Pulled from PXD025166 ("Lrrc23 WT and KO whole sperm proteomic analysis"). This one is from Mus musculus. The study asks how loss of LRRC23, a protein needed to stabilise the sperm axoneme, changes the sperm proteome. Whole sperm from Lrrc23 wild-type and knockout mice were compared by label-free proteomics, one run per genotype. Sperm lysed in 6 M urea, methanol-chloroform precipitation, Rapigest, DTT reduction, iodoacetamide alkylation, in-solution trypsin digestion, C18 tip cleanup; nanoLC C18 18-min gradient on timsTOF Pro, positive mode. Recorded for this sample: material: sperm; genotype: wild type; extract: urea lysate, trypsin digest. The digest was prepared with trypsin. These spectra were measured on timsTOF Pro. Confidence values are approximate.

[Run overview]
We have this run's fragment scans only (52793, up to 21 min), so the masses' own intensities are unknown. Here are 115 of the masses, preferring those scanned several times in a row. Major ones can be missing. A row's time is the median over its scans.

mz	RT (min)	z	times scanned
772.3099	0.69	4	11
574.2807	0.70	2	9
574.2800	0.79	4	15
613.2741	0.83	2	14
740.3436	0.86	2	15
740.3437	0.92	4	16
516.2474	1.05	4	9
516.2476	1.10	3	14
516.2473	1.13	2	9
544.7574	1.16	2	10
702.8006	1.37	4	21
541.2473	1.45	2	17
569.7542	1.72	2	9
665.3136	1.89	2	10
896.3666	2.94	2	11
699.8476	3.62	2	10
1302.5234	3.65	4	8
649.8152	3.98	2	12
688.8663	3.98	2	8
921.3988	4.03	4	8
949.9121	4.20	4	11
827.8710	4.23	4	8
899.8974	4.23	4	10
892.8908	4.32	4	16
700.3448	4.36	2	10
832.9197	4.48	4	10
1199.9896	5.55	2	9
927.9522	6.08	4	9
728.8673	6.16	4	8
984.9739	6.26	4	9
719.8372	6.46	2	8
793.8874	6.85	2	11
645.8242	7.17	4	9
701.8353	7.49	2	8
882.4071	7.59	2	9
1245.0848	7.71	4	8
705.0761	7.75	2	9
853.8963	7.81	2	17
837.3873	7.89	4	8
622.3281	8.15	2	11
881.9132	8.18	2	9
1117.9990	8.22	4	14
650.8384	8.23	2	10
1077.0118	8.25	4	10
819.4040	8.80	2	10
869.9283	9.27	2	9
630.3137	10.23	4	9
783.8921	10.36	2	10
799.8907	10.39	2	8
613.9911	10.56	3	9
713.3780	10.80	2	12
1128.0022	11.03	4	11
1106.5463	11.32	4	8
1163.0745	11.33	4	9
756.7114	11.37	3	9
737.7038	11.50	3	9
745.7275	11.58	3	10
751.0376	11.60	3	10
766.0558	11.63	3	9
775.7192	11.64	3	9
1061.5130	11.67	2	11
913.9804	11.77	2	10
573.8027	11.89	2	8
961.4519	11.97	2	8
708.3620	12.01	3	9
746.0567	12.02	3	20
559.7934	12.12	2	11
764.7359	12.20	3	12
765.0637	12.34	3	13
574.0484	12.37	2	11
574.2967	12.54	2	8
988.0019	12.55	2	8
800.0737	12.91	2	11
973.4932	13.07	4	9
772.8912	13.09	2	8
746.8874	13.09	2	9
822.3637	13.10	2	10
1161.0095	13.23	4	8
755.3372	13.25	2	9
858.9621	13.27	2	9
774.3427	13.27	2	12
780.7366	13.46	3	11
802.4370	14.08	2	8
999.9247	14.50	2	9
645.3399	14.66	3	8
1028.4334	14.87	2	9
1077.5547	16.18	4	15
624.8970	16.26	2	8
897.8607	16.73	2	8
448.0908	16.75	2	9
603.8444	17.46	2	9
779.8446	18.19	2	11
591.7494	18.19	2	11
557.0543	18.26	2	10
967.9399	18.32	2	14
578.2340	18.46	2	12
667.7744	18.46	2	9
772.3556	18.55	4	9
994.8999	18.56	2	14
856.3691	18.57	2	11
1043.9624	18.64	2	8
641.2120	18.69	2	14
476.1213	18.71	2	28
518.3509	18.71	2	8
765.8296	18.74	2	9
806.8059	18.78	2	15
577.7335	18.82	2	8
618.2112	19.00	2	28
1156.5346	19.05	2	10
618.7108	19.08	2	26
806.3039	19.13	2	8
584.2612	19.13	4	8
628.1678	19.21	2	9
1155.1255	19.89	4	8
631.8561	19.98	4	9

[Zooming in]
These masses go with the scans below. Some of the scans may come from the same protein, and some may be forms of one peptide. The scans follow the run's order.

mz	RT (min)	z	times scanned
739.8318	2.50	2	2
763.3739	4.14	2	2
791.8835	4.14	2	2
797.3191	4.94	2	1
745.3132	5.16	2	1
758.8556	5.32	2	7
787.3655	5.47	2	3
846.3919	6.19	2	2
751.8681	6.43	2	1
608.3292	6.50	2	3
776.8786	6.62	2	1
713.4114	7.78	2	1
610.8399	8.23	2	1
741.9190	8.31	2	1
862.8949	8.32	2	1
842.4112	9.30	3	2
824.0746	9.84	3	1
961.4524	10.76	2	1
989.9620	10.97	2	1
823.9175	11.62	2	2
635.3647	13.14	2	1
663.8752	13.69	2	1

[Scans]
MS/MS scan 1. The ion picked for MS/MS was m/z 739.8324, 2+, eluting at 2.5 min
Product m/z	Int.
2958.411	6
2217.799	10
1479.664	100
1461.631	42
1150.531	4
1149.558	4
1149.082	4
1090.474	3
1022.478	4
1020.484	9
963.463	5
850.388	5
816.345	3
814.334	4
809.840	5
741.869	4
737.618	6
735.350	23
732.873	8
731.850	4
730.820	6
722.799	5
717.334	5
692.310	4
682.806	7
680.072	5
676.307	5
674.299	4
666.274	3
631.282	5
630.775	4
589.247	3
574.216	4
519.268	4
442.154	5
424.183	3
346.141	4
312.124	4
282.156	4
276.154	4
Proposed sequence: NSQEGLDSEDKEK, 99%
From: Plasma membrane calcium-transporting ATPase 4 (Atp2b4, Q6Q477)
Peak identities: 276.154 (y2), 519.268 (y4), 735.350 (y6), 850.388 (y7), 963.463 (y8), 1020.484 (y9), 682.806 (y12++), 631.282 (y5-NH3), 717.334 (y6-H2O), 630.775 (y11-NH3++), 674.299 (y12-NH3++), 442.154 (b4-NH3), 814.334 (b8-NH3), 730.820 (p-H2O++)

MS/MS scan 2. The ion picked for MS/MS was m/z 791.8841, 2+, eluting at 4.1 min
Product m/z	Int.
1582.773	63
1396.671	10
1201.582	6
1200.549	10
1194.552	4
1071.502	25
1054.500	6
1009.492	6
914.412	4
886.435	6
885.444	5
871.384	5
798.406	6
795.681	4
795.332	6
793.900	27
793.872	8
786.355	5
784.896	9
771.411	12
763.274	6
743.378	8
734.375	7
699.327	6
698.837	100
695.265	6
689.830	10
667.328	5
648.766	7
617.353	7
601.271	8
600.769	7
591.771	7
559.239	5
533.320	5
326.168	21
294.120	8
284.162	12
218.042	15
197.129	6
Proposed sequence: SVPVEGESEH(cam)VSAAK, 60%; or SVPVEGESE(cam)HVSAAK, 10%
Too few site-determining ions to place the modification firmly.
From: General vesicular transport factor p115 (Uso1, Q9Z1Z0), if the peptide is right
Peak identities under the best match: 798.406 (y7), 885.444 (y8), 1071.502 (y10), 1200.549 (y11), 600.769 (y11++), 1396.671 (y13), 698.837 (y13++), 284.162 (b3), 914.412 (b9), 591.771 (y11-H2O++), 689.830 (y13-H2O++), 1582.773 (p), 197.129 (internal-VP), 326.168 (internal-PVE), 601.271 (y11++ M+1)

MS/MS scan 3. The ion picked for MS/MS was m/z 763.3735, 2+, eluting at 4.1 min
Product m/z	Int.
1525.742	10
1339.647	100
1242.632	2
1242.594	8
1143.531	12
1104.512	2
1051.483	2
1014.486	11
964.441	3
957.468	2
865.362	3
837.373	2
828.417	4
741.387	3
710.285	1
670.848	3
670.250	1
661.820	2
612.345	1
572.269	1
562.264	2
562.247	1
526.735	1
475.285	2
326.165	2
Proposed sequence: SVPVEGESEHVSAAK, 99%
From: General vesicular transport factor p115 (Uso1, Q9Z1Z0)
Peak identities: 475.285 (y5), 612.345 (y6), 741.387 (y7), 828.417 (y8), 957.468 (y9), 1014.486 (y10), 1143.531 (y11), 572.269 (y11++), 1242.594 (y12), 1339.647 (y13), 1051.483 (b10), 661.820 (y13-NH3++), 1525.742 (p)

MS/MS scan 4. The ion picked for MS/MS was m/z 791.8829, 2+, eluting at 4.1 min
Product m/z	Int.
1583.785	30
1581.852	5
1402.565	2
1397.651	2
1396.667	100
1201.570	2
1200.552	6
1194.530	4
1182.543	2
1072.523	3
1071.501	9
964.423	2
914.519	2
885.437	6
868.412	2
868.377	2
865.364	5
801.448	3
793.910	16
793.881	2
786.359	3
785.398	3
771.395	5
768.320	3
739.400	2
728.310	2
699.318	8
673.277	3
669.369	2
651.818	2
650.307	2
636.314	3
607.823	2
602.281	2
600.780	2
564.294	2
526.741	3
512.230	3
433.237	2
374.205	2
Proposed sequence: SVPVEGESEH(cam)VSAAK, 20%; or SVPVEGESEHVSAAK(cam), 5%
Too few site-determining ions to place the modification firmly.
From: General vesicular transport factor p115 (Uso1, Q9Z1Z0), if the peptide is right
Peak identities under the best match: 669.369 (y6), 885.437 (y8), 1071.501 (y10), 1200.552 (y11), 600.780 (y11++), 650.307 (y12++), 1396.667 (y13), 868.412 (y8-NH3), 1182.543 (y11-H2O), 512.230 (internal-PVEGE)

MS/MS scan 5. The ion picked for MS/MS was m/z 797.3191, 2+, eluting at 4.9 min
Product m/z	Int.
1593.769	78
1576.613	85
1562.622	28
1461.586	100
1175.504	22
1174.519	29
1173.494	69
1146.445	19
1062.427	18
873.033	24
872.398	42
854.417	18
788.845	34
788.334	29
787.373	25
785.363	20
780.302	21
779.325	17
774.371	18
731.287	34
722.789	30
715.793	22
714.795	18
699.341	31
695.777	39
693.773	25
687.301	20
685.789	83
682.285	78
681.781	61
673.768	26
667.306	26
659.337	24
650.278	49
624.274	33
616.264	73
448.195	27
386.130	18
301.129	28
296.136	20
Proposed sequence: YHFLHSSDGEGC(cam)AN, 99%
From: Golgi to ER traffic protein 4 homolog (Get4, Q9D1H7)
Peak identities: 1146.445 (y11), 715.793 (y13++), 301.129 (b2), 448.195 (b3), 785.363 (b6), 872.398 (b7), 1173.494 (b10), 695.777 (b12++), 1461.586 (b13), 731.287 (b13++)

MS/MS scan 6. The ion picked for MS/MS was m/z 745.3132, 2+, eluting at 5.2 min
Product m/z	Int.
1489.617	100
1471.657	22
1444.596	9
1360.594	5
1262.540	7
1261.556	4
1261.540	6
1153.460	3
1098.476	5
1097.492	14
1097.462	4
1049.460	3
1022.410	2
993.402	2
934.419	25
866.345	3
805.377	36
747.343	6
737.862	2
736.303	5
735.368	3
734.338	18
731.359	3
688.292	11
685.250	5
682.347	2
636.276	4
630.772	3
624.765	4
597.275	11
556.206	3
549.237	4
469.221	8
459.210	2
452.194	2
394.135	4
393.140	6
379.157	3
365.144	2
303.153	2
Proposed sequence: (cam)-GDYYEAHQMYR, 80%
From: Golgi to ER traffic protein 4 homolog (Get4, Q9D1H7), if the peptide is right
Peak identities: 469.221 (y3), 597.275 (y4), 734.338 (y5), 805.377 (y6), 934.419 (y7), 1097.492 (y8), 549.237 (y8++), 630.772 (y9++), 688.292 (y10++), 393.140 (b3), 556.206 (b4), 685.250 (b5), 452.194 (y3-NH3), 365.144 (a3), 736.303 (p-H2O++), 1489.617 (p)

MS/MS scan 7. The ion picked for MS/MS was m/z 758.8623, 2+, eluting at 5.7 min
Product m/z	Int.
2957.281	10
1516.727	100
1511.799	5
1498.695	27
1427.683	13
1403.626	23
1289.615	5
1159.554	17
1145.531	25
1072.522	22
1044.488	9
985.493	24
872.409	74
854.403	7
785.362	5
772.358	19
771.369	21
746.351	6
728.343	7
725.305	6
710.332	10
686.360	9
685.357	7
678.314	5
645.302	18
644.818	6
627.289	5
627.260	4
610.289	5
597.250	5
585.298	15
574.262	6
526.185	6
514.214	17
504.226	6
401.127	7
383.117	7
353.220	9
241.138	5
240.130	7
Proposed sequence: IDESSLTGESDHVK, 99%
From: Plasma membrane calcium-transporting ATPase 4 (Atp2b4, Q6Q477) (or a close relative)
Peak identities: 585.298 (y5), 771.369 (y7), 872.409 (y8), 985.493 (y9), 1072.522 (y10), 1159.554 (y11), 1403.626 (y13), 645.302 (b6), 746.351 (b7), 854.403 (y8-H2O), 514.214 (b5-H2O), 627.289 (b6-H2O), 728.343 (b7-H2O), 785.362 (b8-H2O), 627.260 (b12-H2O++)

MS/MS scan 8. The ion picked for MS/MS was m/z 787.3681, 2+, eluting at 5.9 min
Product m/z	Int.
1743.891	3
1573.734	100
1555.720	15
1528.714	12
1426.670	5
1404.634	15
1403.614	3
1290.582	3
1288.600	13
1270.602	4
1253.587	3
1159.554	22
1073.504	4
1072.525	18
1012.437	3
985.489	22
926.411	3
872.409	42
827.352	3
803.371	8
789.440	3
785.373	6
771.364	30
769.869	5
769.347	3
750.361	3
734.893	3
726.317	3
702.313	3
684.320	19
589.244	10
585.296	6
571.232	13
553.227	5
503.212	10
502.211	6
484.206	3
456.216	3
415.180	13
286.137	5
Against scan 7, the neutral mass is about 57.01 Da heavier. The peaks in common include scan 7's y5, y7, y8, y9, y10, y11 and y13. Moved by the same mass: scan 7's b7 to 803.371.
Proposed sequence: (cam)-IDESSLTGESDHVK, 85%
From: Plasma membrane calcium-transporting ATPase 4 (Atp2b4, Q6Q477) (or a close relative)
Peak identities: 585.296 (y5), 771.364 (y7), 872.409 (y8), 985.489 (y9), 1072.525 (y10), 1159.554 (y11), 1288.600 (y12), 1403.614 (y13), 702.313 (y13++), 286.137 (b2), 415.180 (b3), 502.211 (b4), 589.244 (b5), 803.371 (b7), 1270.602 (y12-H2O), 484.206 (b4-H2O), 571.232 (b5-H2O), 684.320 (b6-H2O), 785.373 (b7-H2O), 1573.734 (p)

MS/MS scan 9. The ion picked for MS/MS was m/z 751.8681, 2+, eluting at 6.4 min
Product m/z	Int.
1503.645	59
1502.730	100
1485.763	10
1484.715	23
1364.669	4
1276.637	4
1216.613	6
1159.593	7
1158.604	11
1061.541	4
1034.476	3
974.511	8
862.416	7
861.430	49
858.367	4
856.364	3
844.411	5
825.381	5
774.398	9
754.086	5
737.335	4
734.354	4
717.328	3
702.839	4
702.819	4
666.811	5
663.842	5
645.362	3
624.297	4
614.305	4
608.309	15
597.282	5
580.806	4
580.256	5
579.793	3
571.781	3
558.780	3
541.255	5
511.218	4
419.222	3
Proposed sequence: TGEGPSLSEQELQK, 99%
From: Testis-specific serine kinase substrate (Tsks, O54887)
Peak identities: 645.362 (y5), 774.398 (y6), 861.430 (y7), 974.511 (y8), 1061.541 (y9), 1158.604 (y10), 579.793 (y10++), 608.309 (y11++), 858.367 (b9), 844.411 (y7-NH3), 663.842 (y12-H2O++), 511.218 (b6-H2O), 624.297 (b7-H2O), 1502.730 (p)

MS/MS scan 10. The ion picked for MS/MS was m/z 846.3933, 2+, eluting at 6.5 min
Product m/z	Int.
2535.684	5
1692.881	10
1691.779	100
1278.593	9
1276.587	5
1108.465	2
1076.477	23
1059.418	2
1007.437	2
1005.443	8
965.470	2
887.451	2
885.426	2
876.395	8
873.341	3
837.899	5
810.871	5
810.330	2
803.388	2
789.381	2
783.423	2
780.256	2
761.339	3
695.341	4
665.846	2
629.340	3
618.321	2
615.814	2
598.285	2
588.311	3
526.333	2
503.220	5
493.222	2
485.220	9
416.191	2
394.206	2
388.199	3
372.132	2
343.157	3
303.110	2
Proposed sequence: AC(cam)ALSIAESC(cam)RPGD(cam)K, 70%
From: Succinate dehydrogenase [ubiquinone] flavoprotein subunit, mitochondrial (Sdha, Q8K2B3), if the peptide is right
Peak identities: 629.340 (y5), 789.381 (y6), 876.395 (y7), 1005.443 (y8), 1076.477 (y9), 1276.587 (y11), 695.341 (y12++), 810.871 (y14++), 303.110 (b3), 416.191 (b4), 503.220 (b5), 485.220 (b5-H2O), 885.426 (b9-H2O), 388.199 (a4), 1691.779 (p)

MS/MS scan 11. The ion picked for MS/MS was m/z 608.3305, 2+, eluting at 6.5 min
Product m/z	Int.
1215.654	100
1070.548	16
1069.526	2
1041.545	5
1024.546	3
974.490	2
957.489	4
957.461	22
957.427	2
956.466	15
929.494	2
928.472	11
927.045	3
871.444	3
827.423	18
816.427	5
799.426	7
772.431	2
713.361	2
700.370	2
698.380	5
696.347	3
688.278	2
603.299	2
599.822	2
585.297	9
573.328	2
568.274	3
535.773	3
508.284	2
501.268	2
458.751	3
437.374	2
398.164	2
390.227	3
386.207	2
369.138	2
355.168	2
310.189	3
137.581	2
Proposed sequence: (cam)-LREEIEELK, 55%
From: General vesicular transport factor p115 (Uso1, Q9Z1Z0), if the peptide is right
Peak identities: 585.297 (b4), 698.380 (b5), 827.423 (b6), 956.466 (b7), 871.444 (y7-H2O), 310.189 (b2-NH3), 568.274 (b4-NH3), 799.426 (a6), 928.472 (a7), 599.822 (p-NH3++), 1215.654 (p)

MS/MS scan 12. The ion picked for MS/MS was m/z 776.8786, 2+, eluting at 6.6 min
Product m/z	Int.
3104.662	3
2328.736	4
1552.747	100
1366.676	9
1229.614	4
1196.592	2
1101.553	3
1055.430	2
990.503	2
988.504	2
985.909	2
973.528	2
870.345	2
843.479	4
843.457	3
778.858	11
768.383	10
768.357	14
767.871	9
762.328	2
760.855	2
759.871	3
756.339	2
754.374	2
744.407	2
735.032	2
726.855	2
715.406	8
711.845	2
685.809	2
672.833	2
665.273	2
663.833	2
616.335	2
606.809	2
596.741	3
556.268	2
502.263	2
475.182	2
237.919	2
Proposed sequence: WHQEEGAVQEALR, 99%
From: Testis-specific serine kinase substrate (Tsks, O54887)
Peak identities: 616.335 (y5), 715.406 (y6), 843.479 (y8), 1101.553 (y10), 1229.614 (y11), 1366.676 (y12), 767.871 (p-H2O++), 768.357 (p-NH3++), 1552.747 (p)

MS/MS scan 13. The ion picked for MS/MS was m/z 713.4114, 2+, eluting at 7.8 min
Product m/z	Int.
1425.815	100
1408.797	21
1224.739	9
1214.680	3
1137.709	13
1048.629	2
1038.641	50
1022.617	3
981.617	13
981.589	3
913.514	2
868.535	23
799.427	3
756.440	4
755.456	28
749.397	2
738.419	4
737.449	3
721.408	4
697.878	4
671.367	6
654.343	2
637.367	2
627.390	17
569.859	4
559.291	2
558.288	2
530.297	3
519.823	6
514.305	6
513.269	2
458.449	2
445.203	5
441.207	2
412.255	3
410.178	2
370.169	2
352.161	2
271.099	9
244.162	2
Proposed sequence: NSSVGLIQLNRPK, 99%
From: Enoyl-CoA hydratase, mitochondrial (Echs1, Q8BH95)
Peak identities: 244.162 (y2), 514.305 (y4), 627.390 (y5), 755.456 (y6), 868.535 (y7), 981.617 (y8), 1038.641 (y9), 519.823 (y9++), 1137.709 (y10), 1224.739 (y11), 445.203 (b5), 558.288 (b6), 671.367 (b7), 799.427 (b8), 738.419 (y6-NH3), 271.099 (b3-H2O), 370.169 (b4-H2O), 654.343 (b7-NH3), 1425.815 (p), 412.255 (internal-GLIQ)

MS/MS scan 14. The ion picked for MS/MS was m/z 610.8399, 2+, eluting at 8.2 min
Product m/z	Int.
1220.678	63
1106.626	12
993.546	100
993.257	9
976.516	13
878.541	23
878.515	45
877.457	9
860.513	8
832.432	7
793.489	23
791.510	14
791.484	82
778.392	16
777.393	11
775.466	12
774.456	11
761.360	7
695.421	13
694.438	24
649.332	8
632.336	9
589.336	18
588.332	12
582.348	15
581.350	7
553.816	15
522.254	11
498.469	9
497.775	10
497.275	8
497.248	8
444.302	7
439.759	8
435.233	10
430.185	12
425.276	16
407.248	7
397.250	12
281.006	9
Proposed sequence: (cam)-GLDSPLHVVAR, 80%
From: Ankyrin repeat and SOCS box protein 9 (Asb9, Q91ZT8), if the peptide is right
Peak identities: 581.350 (y5), 694.438 (y6), 791.484 (y7), 878.515 (y8), 439.759 (y8++), 993.546 (y9), 497.275 (y9++), 1106.626 (y10), 553.816 (y10++), 430.185 (b4), 777.393 (b7), 774.456 (y7-NH3), 860.513 (y8-H2O), 976.516 (y9-NH3), 435.233 (internal-SPLH)

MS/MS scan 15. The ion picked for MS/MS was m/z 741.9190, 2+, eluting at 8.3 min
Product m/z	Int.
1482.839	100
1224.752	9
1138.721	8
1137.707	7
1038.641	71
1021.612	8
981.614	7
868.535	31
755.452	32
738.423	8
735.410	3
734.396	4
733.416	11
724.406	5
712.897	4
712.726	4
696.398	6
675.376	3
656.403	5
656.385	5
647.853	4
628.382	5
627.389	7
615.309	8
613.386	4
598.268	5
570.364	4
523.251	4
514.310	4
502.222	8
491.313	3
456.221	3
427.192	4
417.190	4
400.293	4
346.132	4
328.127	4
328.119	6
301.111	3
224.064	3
Compared with scan 13, this peptide measures about 57.02 Da heavier. Shared peaks include scan 13's y4, y5, y6, y7, y8, y9, y10 and y11. Shifted by that mass: that scan's b5 to 502.222, b6 to 615.309.
Proposed sequence: (cam)-NSSVGLIQLNRPK, 90%
From: Enoyl-CoA hydratase, mitochondrial (Echs1, Q8BH95)
Peak identities: 514.310 (y4), 627.389 (y5), 755.452 (y6), 868.535 (y7), 981.614 (y8), 491.313 (y8++), 1038.641 (y9), 1137.707 (y10), 1224.752 (y11), 656.385 (y12++), 346.132 (b3), 502.222 (b5), 615.309 (b6), 738.423 (y6-NH3), 1021.612 (y9-NH3), 328.127 (b3-H2O), 427.192 (b4-H2O), 733.416 (p-NH3++), 1482.839 (p)

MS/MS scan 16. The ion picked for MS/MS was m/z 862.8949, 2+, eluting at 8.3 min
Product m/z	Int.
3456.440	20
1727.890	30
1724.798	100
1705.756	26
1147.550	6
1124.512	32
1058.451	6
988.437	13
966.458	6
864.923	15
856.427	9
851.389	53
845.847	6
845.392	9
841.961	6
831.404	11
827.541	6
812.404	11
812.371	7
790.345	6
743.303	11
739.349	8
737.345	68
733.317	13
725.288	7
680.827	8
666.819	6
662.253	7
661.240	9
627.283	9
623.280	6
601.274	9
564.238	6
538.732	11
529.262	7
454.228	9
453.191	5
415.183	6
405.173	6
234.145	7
Proposed sequence: ELGATEC(cam)INPQDYSK, 90%
From: Alcohol dehydrogenase 1 (Adh1, P00329)
Peak identities: 234.145 (y2), 737.345 (y6), 851.389 (y7), 1124.512 (y9), 627.283 (y10++), 601.274 (b6), 988.437 (b9), 733.317 (y13-NH3++), 454.228 (b5-H2O), 743.303 (b7-H2O)

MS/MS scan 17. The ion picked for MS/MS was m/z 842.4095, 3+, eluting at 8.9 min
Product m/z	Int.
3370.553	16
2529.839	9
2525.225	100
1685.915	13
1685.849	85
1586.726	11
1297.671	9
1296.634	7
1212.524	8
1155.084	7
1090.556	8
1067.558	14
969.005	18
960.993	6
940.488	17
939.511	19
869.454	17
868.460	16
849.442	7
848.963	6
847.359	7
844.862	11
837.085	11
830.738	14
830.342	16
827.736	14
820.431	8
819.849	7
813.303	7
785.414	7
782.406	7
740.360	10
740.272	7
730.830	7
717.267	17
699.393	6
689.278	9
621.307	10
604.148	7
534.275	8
Proposed sequence: (cam)-C(cam)QNEQLQTAVTQQASQIQQHK, 35%
From: General vesicular transport factor p115 (Uso1, Q9Z1Z0), if the peptide is right
Peak identities: 868.460 (y7), 939.511 (y8), 1067.558 (y9), 534.275 (y9++), 969.005 (y17++), 1090.556 (y19++), 717.267 (b5), 830.342 (b6), 1586.726 (b13), 1212.524 (b10-NH3), 2525.225 (p)

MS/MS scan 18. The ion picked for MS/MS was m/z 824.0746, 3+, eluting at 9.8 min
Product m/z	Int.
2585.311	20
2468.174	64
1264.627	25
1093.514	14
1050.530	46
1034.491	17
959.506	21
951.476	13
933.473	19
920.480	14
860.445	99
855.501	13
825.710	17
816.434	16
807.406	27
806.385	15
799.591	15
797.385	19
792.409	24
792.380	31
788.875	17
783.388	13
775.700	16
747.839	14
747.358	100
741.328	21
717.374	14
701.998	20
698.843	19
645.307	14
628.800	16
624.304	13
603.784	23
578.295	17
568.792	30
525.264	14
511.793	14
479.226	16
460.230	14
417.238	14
Proposed sequence: VNQHVQTLQSEC(cam)SVLSENLER, 90%
From: Testis-specific serine kinase substrate (Tsks, O54887)
Peak identities: 417.238 (y3), 747.358 (y6), 860.445 (y7), 959.506 (y8), 603.784 (y10++), 479.226 (b4), 578.295 (b5), 807.406 (b7), 920.480 (b8), 1264.627 (b11), 624.304 (b11-NH3++), 747.839 (b13-NH3++), 797.385 (b14-NH3++)

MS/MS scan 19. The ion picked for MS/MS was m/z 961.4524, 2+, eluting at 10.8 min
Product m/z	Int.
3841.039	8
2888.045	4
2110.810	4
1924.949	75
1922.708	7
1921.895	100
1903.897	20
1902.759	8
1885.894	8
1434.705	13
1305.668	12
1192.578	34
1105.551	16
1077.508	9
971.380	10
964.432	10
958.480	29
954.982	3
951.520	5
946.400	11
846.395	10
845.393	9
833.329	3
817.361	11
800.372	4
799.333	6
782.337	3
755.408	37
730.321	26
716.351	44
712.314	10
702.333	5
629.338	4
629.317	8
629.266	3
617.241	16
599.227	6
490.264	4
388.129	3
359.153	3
Proposed sequence: TQEEEISFLESPNPSSK, 99%
From: Protein sel-1 homolog 1 (Sel1l, Q9Z2G6)
Peak identities: 629.317 (y6), 716.351 (y7), 845.393 (y8), 958.480 (y9), 1105.551 (y10), 1192.578 (y11), 1305.668 (y12), 1434.705 (y13), 359.153 (b3), 617.241 (b5), 730.321 (b6), 817.361 (b7), 964.432 (b8), 1077.508 (b9), 599.227 (b5-H2O), 712.314 (b6-H2O), 799.333 (b7-H2O), 946.400 (b8-H2O), 1921.895 (p)

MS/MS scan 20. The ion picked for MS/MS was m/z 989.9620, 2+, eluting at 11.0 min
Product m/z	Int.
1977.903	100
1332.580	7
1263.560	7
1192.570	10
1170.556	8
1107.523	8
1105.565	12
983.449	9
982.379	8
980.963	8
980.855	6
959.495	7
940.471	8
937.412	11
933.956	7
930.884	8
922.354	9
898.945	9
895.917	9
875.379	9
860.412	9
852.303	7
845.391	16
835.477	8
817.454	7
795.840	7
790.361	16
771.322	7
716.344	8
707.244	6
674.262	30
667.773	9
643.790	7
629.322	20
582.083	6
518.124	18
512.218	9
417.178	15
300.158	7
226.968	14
Proposed sequence: (cam)-TQEEEISFLESPNPSSK, 30%
From: Protein sel-1 homolog 1 (Sel1l, Q9Z2G6), if the peptide is right
Peak identities: 629.322 (y6), 716.344 (y7), 845.391 (y8), 1105.565 (y10), 1192.570 (y11), 674.262 (b5), 1263.560 (b10), 940.471 (y9-H2O), 1332.580 (b11-H2O), 980.963 (p-H2O++)

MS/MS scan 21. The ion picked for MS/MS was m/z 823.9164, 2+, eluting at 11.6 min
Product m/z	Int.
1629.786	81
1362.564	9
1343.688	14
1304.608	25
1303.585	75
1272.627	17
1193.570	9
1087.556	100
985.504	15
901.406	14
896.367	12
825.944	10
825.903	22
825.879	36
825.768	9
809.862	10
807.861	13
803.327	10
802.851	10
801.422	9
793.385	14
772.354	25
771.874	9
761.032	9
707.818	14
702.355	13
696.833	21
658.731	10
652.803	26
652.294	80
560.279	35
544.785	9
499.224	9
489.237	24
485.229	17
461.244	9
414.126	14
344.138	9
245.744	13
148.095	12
Proposed sequence: (cam)-VFANAPDSAC(cam)VIGLR, 40%
From: ATP-dependent 6-phosphofructokinase, liver type (Pfkl, P12382), if the peptide is right
Peak identities: 1087.556 (y10), 1272.627 (y12), 1343.688 (y13), 489.237 (b4), 560.279 (b5), 772.354 (b7), 461.244 (a4)

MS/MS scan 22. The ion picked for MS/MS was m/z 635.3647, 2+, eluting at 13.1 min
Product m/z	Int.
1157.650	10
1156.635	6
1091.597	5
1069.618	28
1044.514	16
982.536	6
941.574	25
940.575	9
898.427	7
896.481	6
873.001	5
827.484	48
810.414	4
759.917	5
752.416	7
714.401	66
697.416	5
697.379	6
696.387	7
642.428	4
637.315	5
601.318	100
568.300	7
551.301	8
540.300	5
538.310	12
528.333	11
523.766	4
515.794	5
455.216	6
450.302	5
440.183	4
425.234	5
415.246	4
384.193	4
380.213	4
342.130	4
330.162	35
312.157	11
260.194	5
Proposed sequence: ISELLLPEDLK, 99%
From: Ankyrin repeat and SOCS box protein 9 (Asb9, Q91ZT8)
Peak identities: 260.194 (y2), 601.318 (y5), 714.401 (y6), 827.484 (y7), 940.575 (y8), 1069.618 (y9), 1156.635 (y10), 330.162 (b3), 696.387 (y6-H2O), 697.379 (y6-NH3), 312.157 (b3-H2O), 425.234 (b4-H2O), 342.130 (internal-PED)

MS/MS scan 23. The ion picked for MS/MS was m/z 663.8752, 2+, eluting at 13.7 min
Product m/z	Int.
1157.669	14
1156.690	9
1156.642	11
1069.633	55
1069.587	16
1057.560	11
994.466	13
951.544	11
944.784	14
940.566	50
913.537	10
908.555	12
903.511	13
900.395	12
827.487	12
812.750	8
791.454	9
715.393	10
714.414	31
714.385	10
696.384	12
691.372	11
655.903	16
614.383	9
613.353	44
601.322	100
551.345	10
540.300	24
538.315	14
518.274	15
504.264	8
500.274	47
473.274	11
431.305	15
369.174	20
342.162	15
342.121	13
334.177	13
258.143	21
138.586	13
Against scan 22, this peptide measures about 57.02 Da heavier. Shared peaks include scan 22's y5, y6, y7, y8, y9 and y10.
Proposed sequence: (cam)-ISELLLPEDLK, 90%
From: Ankyrin repeat and SOCS box protein 9 (Asb9, Q91ZT8)
Peak identities: 504.264 (y4), 601.322 (y5), 714.414 (y6), 827.487 (y7), 940.566 (y8), 1069.633 (y9), 1156.642 (y10), 258.143 (b2), 500.274 (b4), 613.353 (b5), 696.384 (y6-H2O), 369.174 (b3-H2O)

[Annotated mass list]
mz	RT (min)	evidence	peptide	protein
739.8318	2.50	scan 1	NSQEGLDSEDKEK	Atp2b4
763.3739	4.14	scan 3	SVPVEGESEHVSAAK	Uso1
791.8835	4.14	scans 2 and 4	SVPVEGESEH(cam)VSAAK (uncertain)	Uso1, if the peptide is right
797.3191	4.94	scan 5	YHFLHSSDGEGC(cam)AN	Get4
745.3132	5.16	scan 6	(cam)-GDYYEAHQMYR (uncertain)	Get4, if the peptide is right
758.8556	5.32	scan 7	IDESSLTGESDHVK	Atp2b4 (or a close relative)
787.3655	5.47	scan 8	(cam)-IDESSLTGESDHVK	Atp2b4 (or a close relative)
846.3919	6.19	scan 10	AC(cam)ALSIAESC(cam)RPGD(cam)K (uncertain)	Sdha, if the peptide is right
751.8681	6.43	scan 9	TGEGPSLSEQELQK	Tsks
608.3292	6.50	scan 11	(cam)-LREEIEELK (uncertain)	Uso1, if the peptide is right
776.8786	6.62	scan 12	WHQEEGAVQEALR	Tsks
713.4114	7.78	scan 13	NSSVGLIQLNRPK	Echs1
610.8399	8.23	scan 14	(cam)-GLDSPLHVVAR (uncertain)	Asb9, if the peptide is right
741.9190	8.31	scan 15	(cam)-NSSVGLIQLNRPK	Echs1
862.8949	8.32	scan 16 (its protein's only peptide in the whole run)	ELGATEC(cam)INPQDYSK	Adh1 (rests on one peptide)
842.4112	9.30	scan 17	(cam)-C(cam)QNEQLQTAVTQQASQIQQHK (only a guess)	Uso1, if the peptide is right
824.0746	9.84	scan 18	VNQHVQTLQSEC(cam)SVLSENLER	Tsks
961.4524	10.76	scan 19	TQEEEISFLESPNPSSK	Sel1l
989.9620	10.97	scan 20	(cam)-TQEEEISFLESPNPSSK (only a guess)	Sel1l, if the peptide is right
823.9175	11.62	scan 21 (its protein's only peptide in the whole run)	(cam)-VFANAPDSAC(cam)VIGLR (only a guess)	Pfkl, if the peptide is right (rests on one peptide)
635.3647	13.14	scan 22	ISELLLPEDLK	Asb9
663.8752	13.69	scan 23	(cam)-ISELLLPEDLK	Asb9

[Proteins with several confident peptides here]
- Scans 1, 7 and 8: 2 peptides of Plasma membrane calcium-transporting ATPase 4 (Atp2b4, Q6Q477). These scans cover residues 234-247 and 328-340 of its 1205 residues. 1 of the peptides could also come from a close relative.
- Scans 9, 12 and 18: 3 peptides of Testis-specific serine kinase substrate (Tsks, O54887). These scans cover residues 155-175, 302-315 and 334-346 of its 585 residues.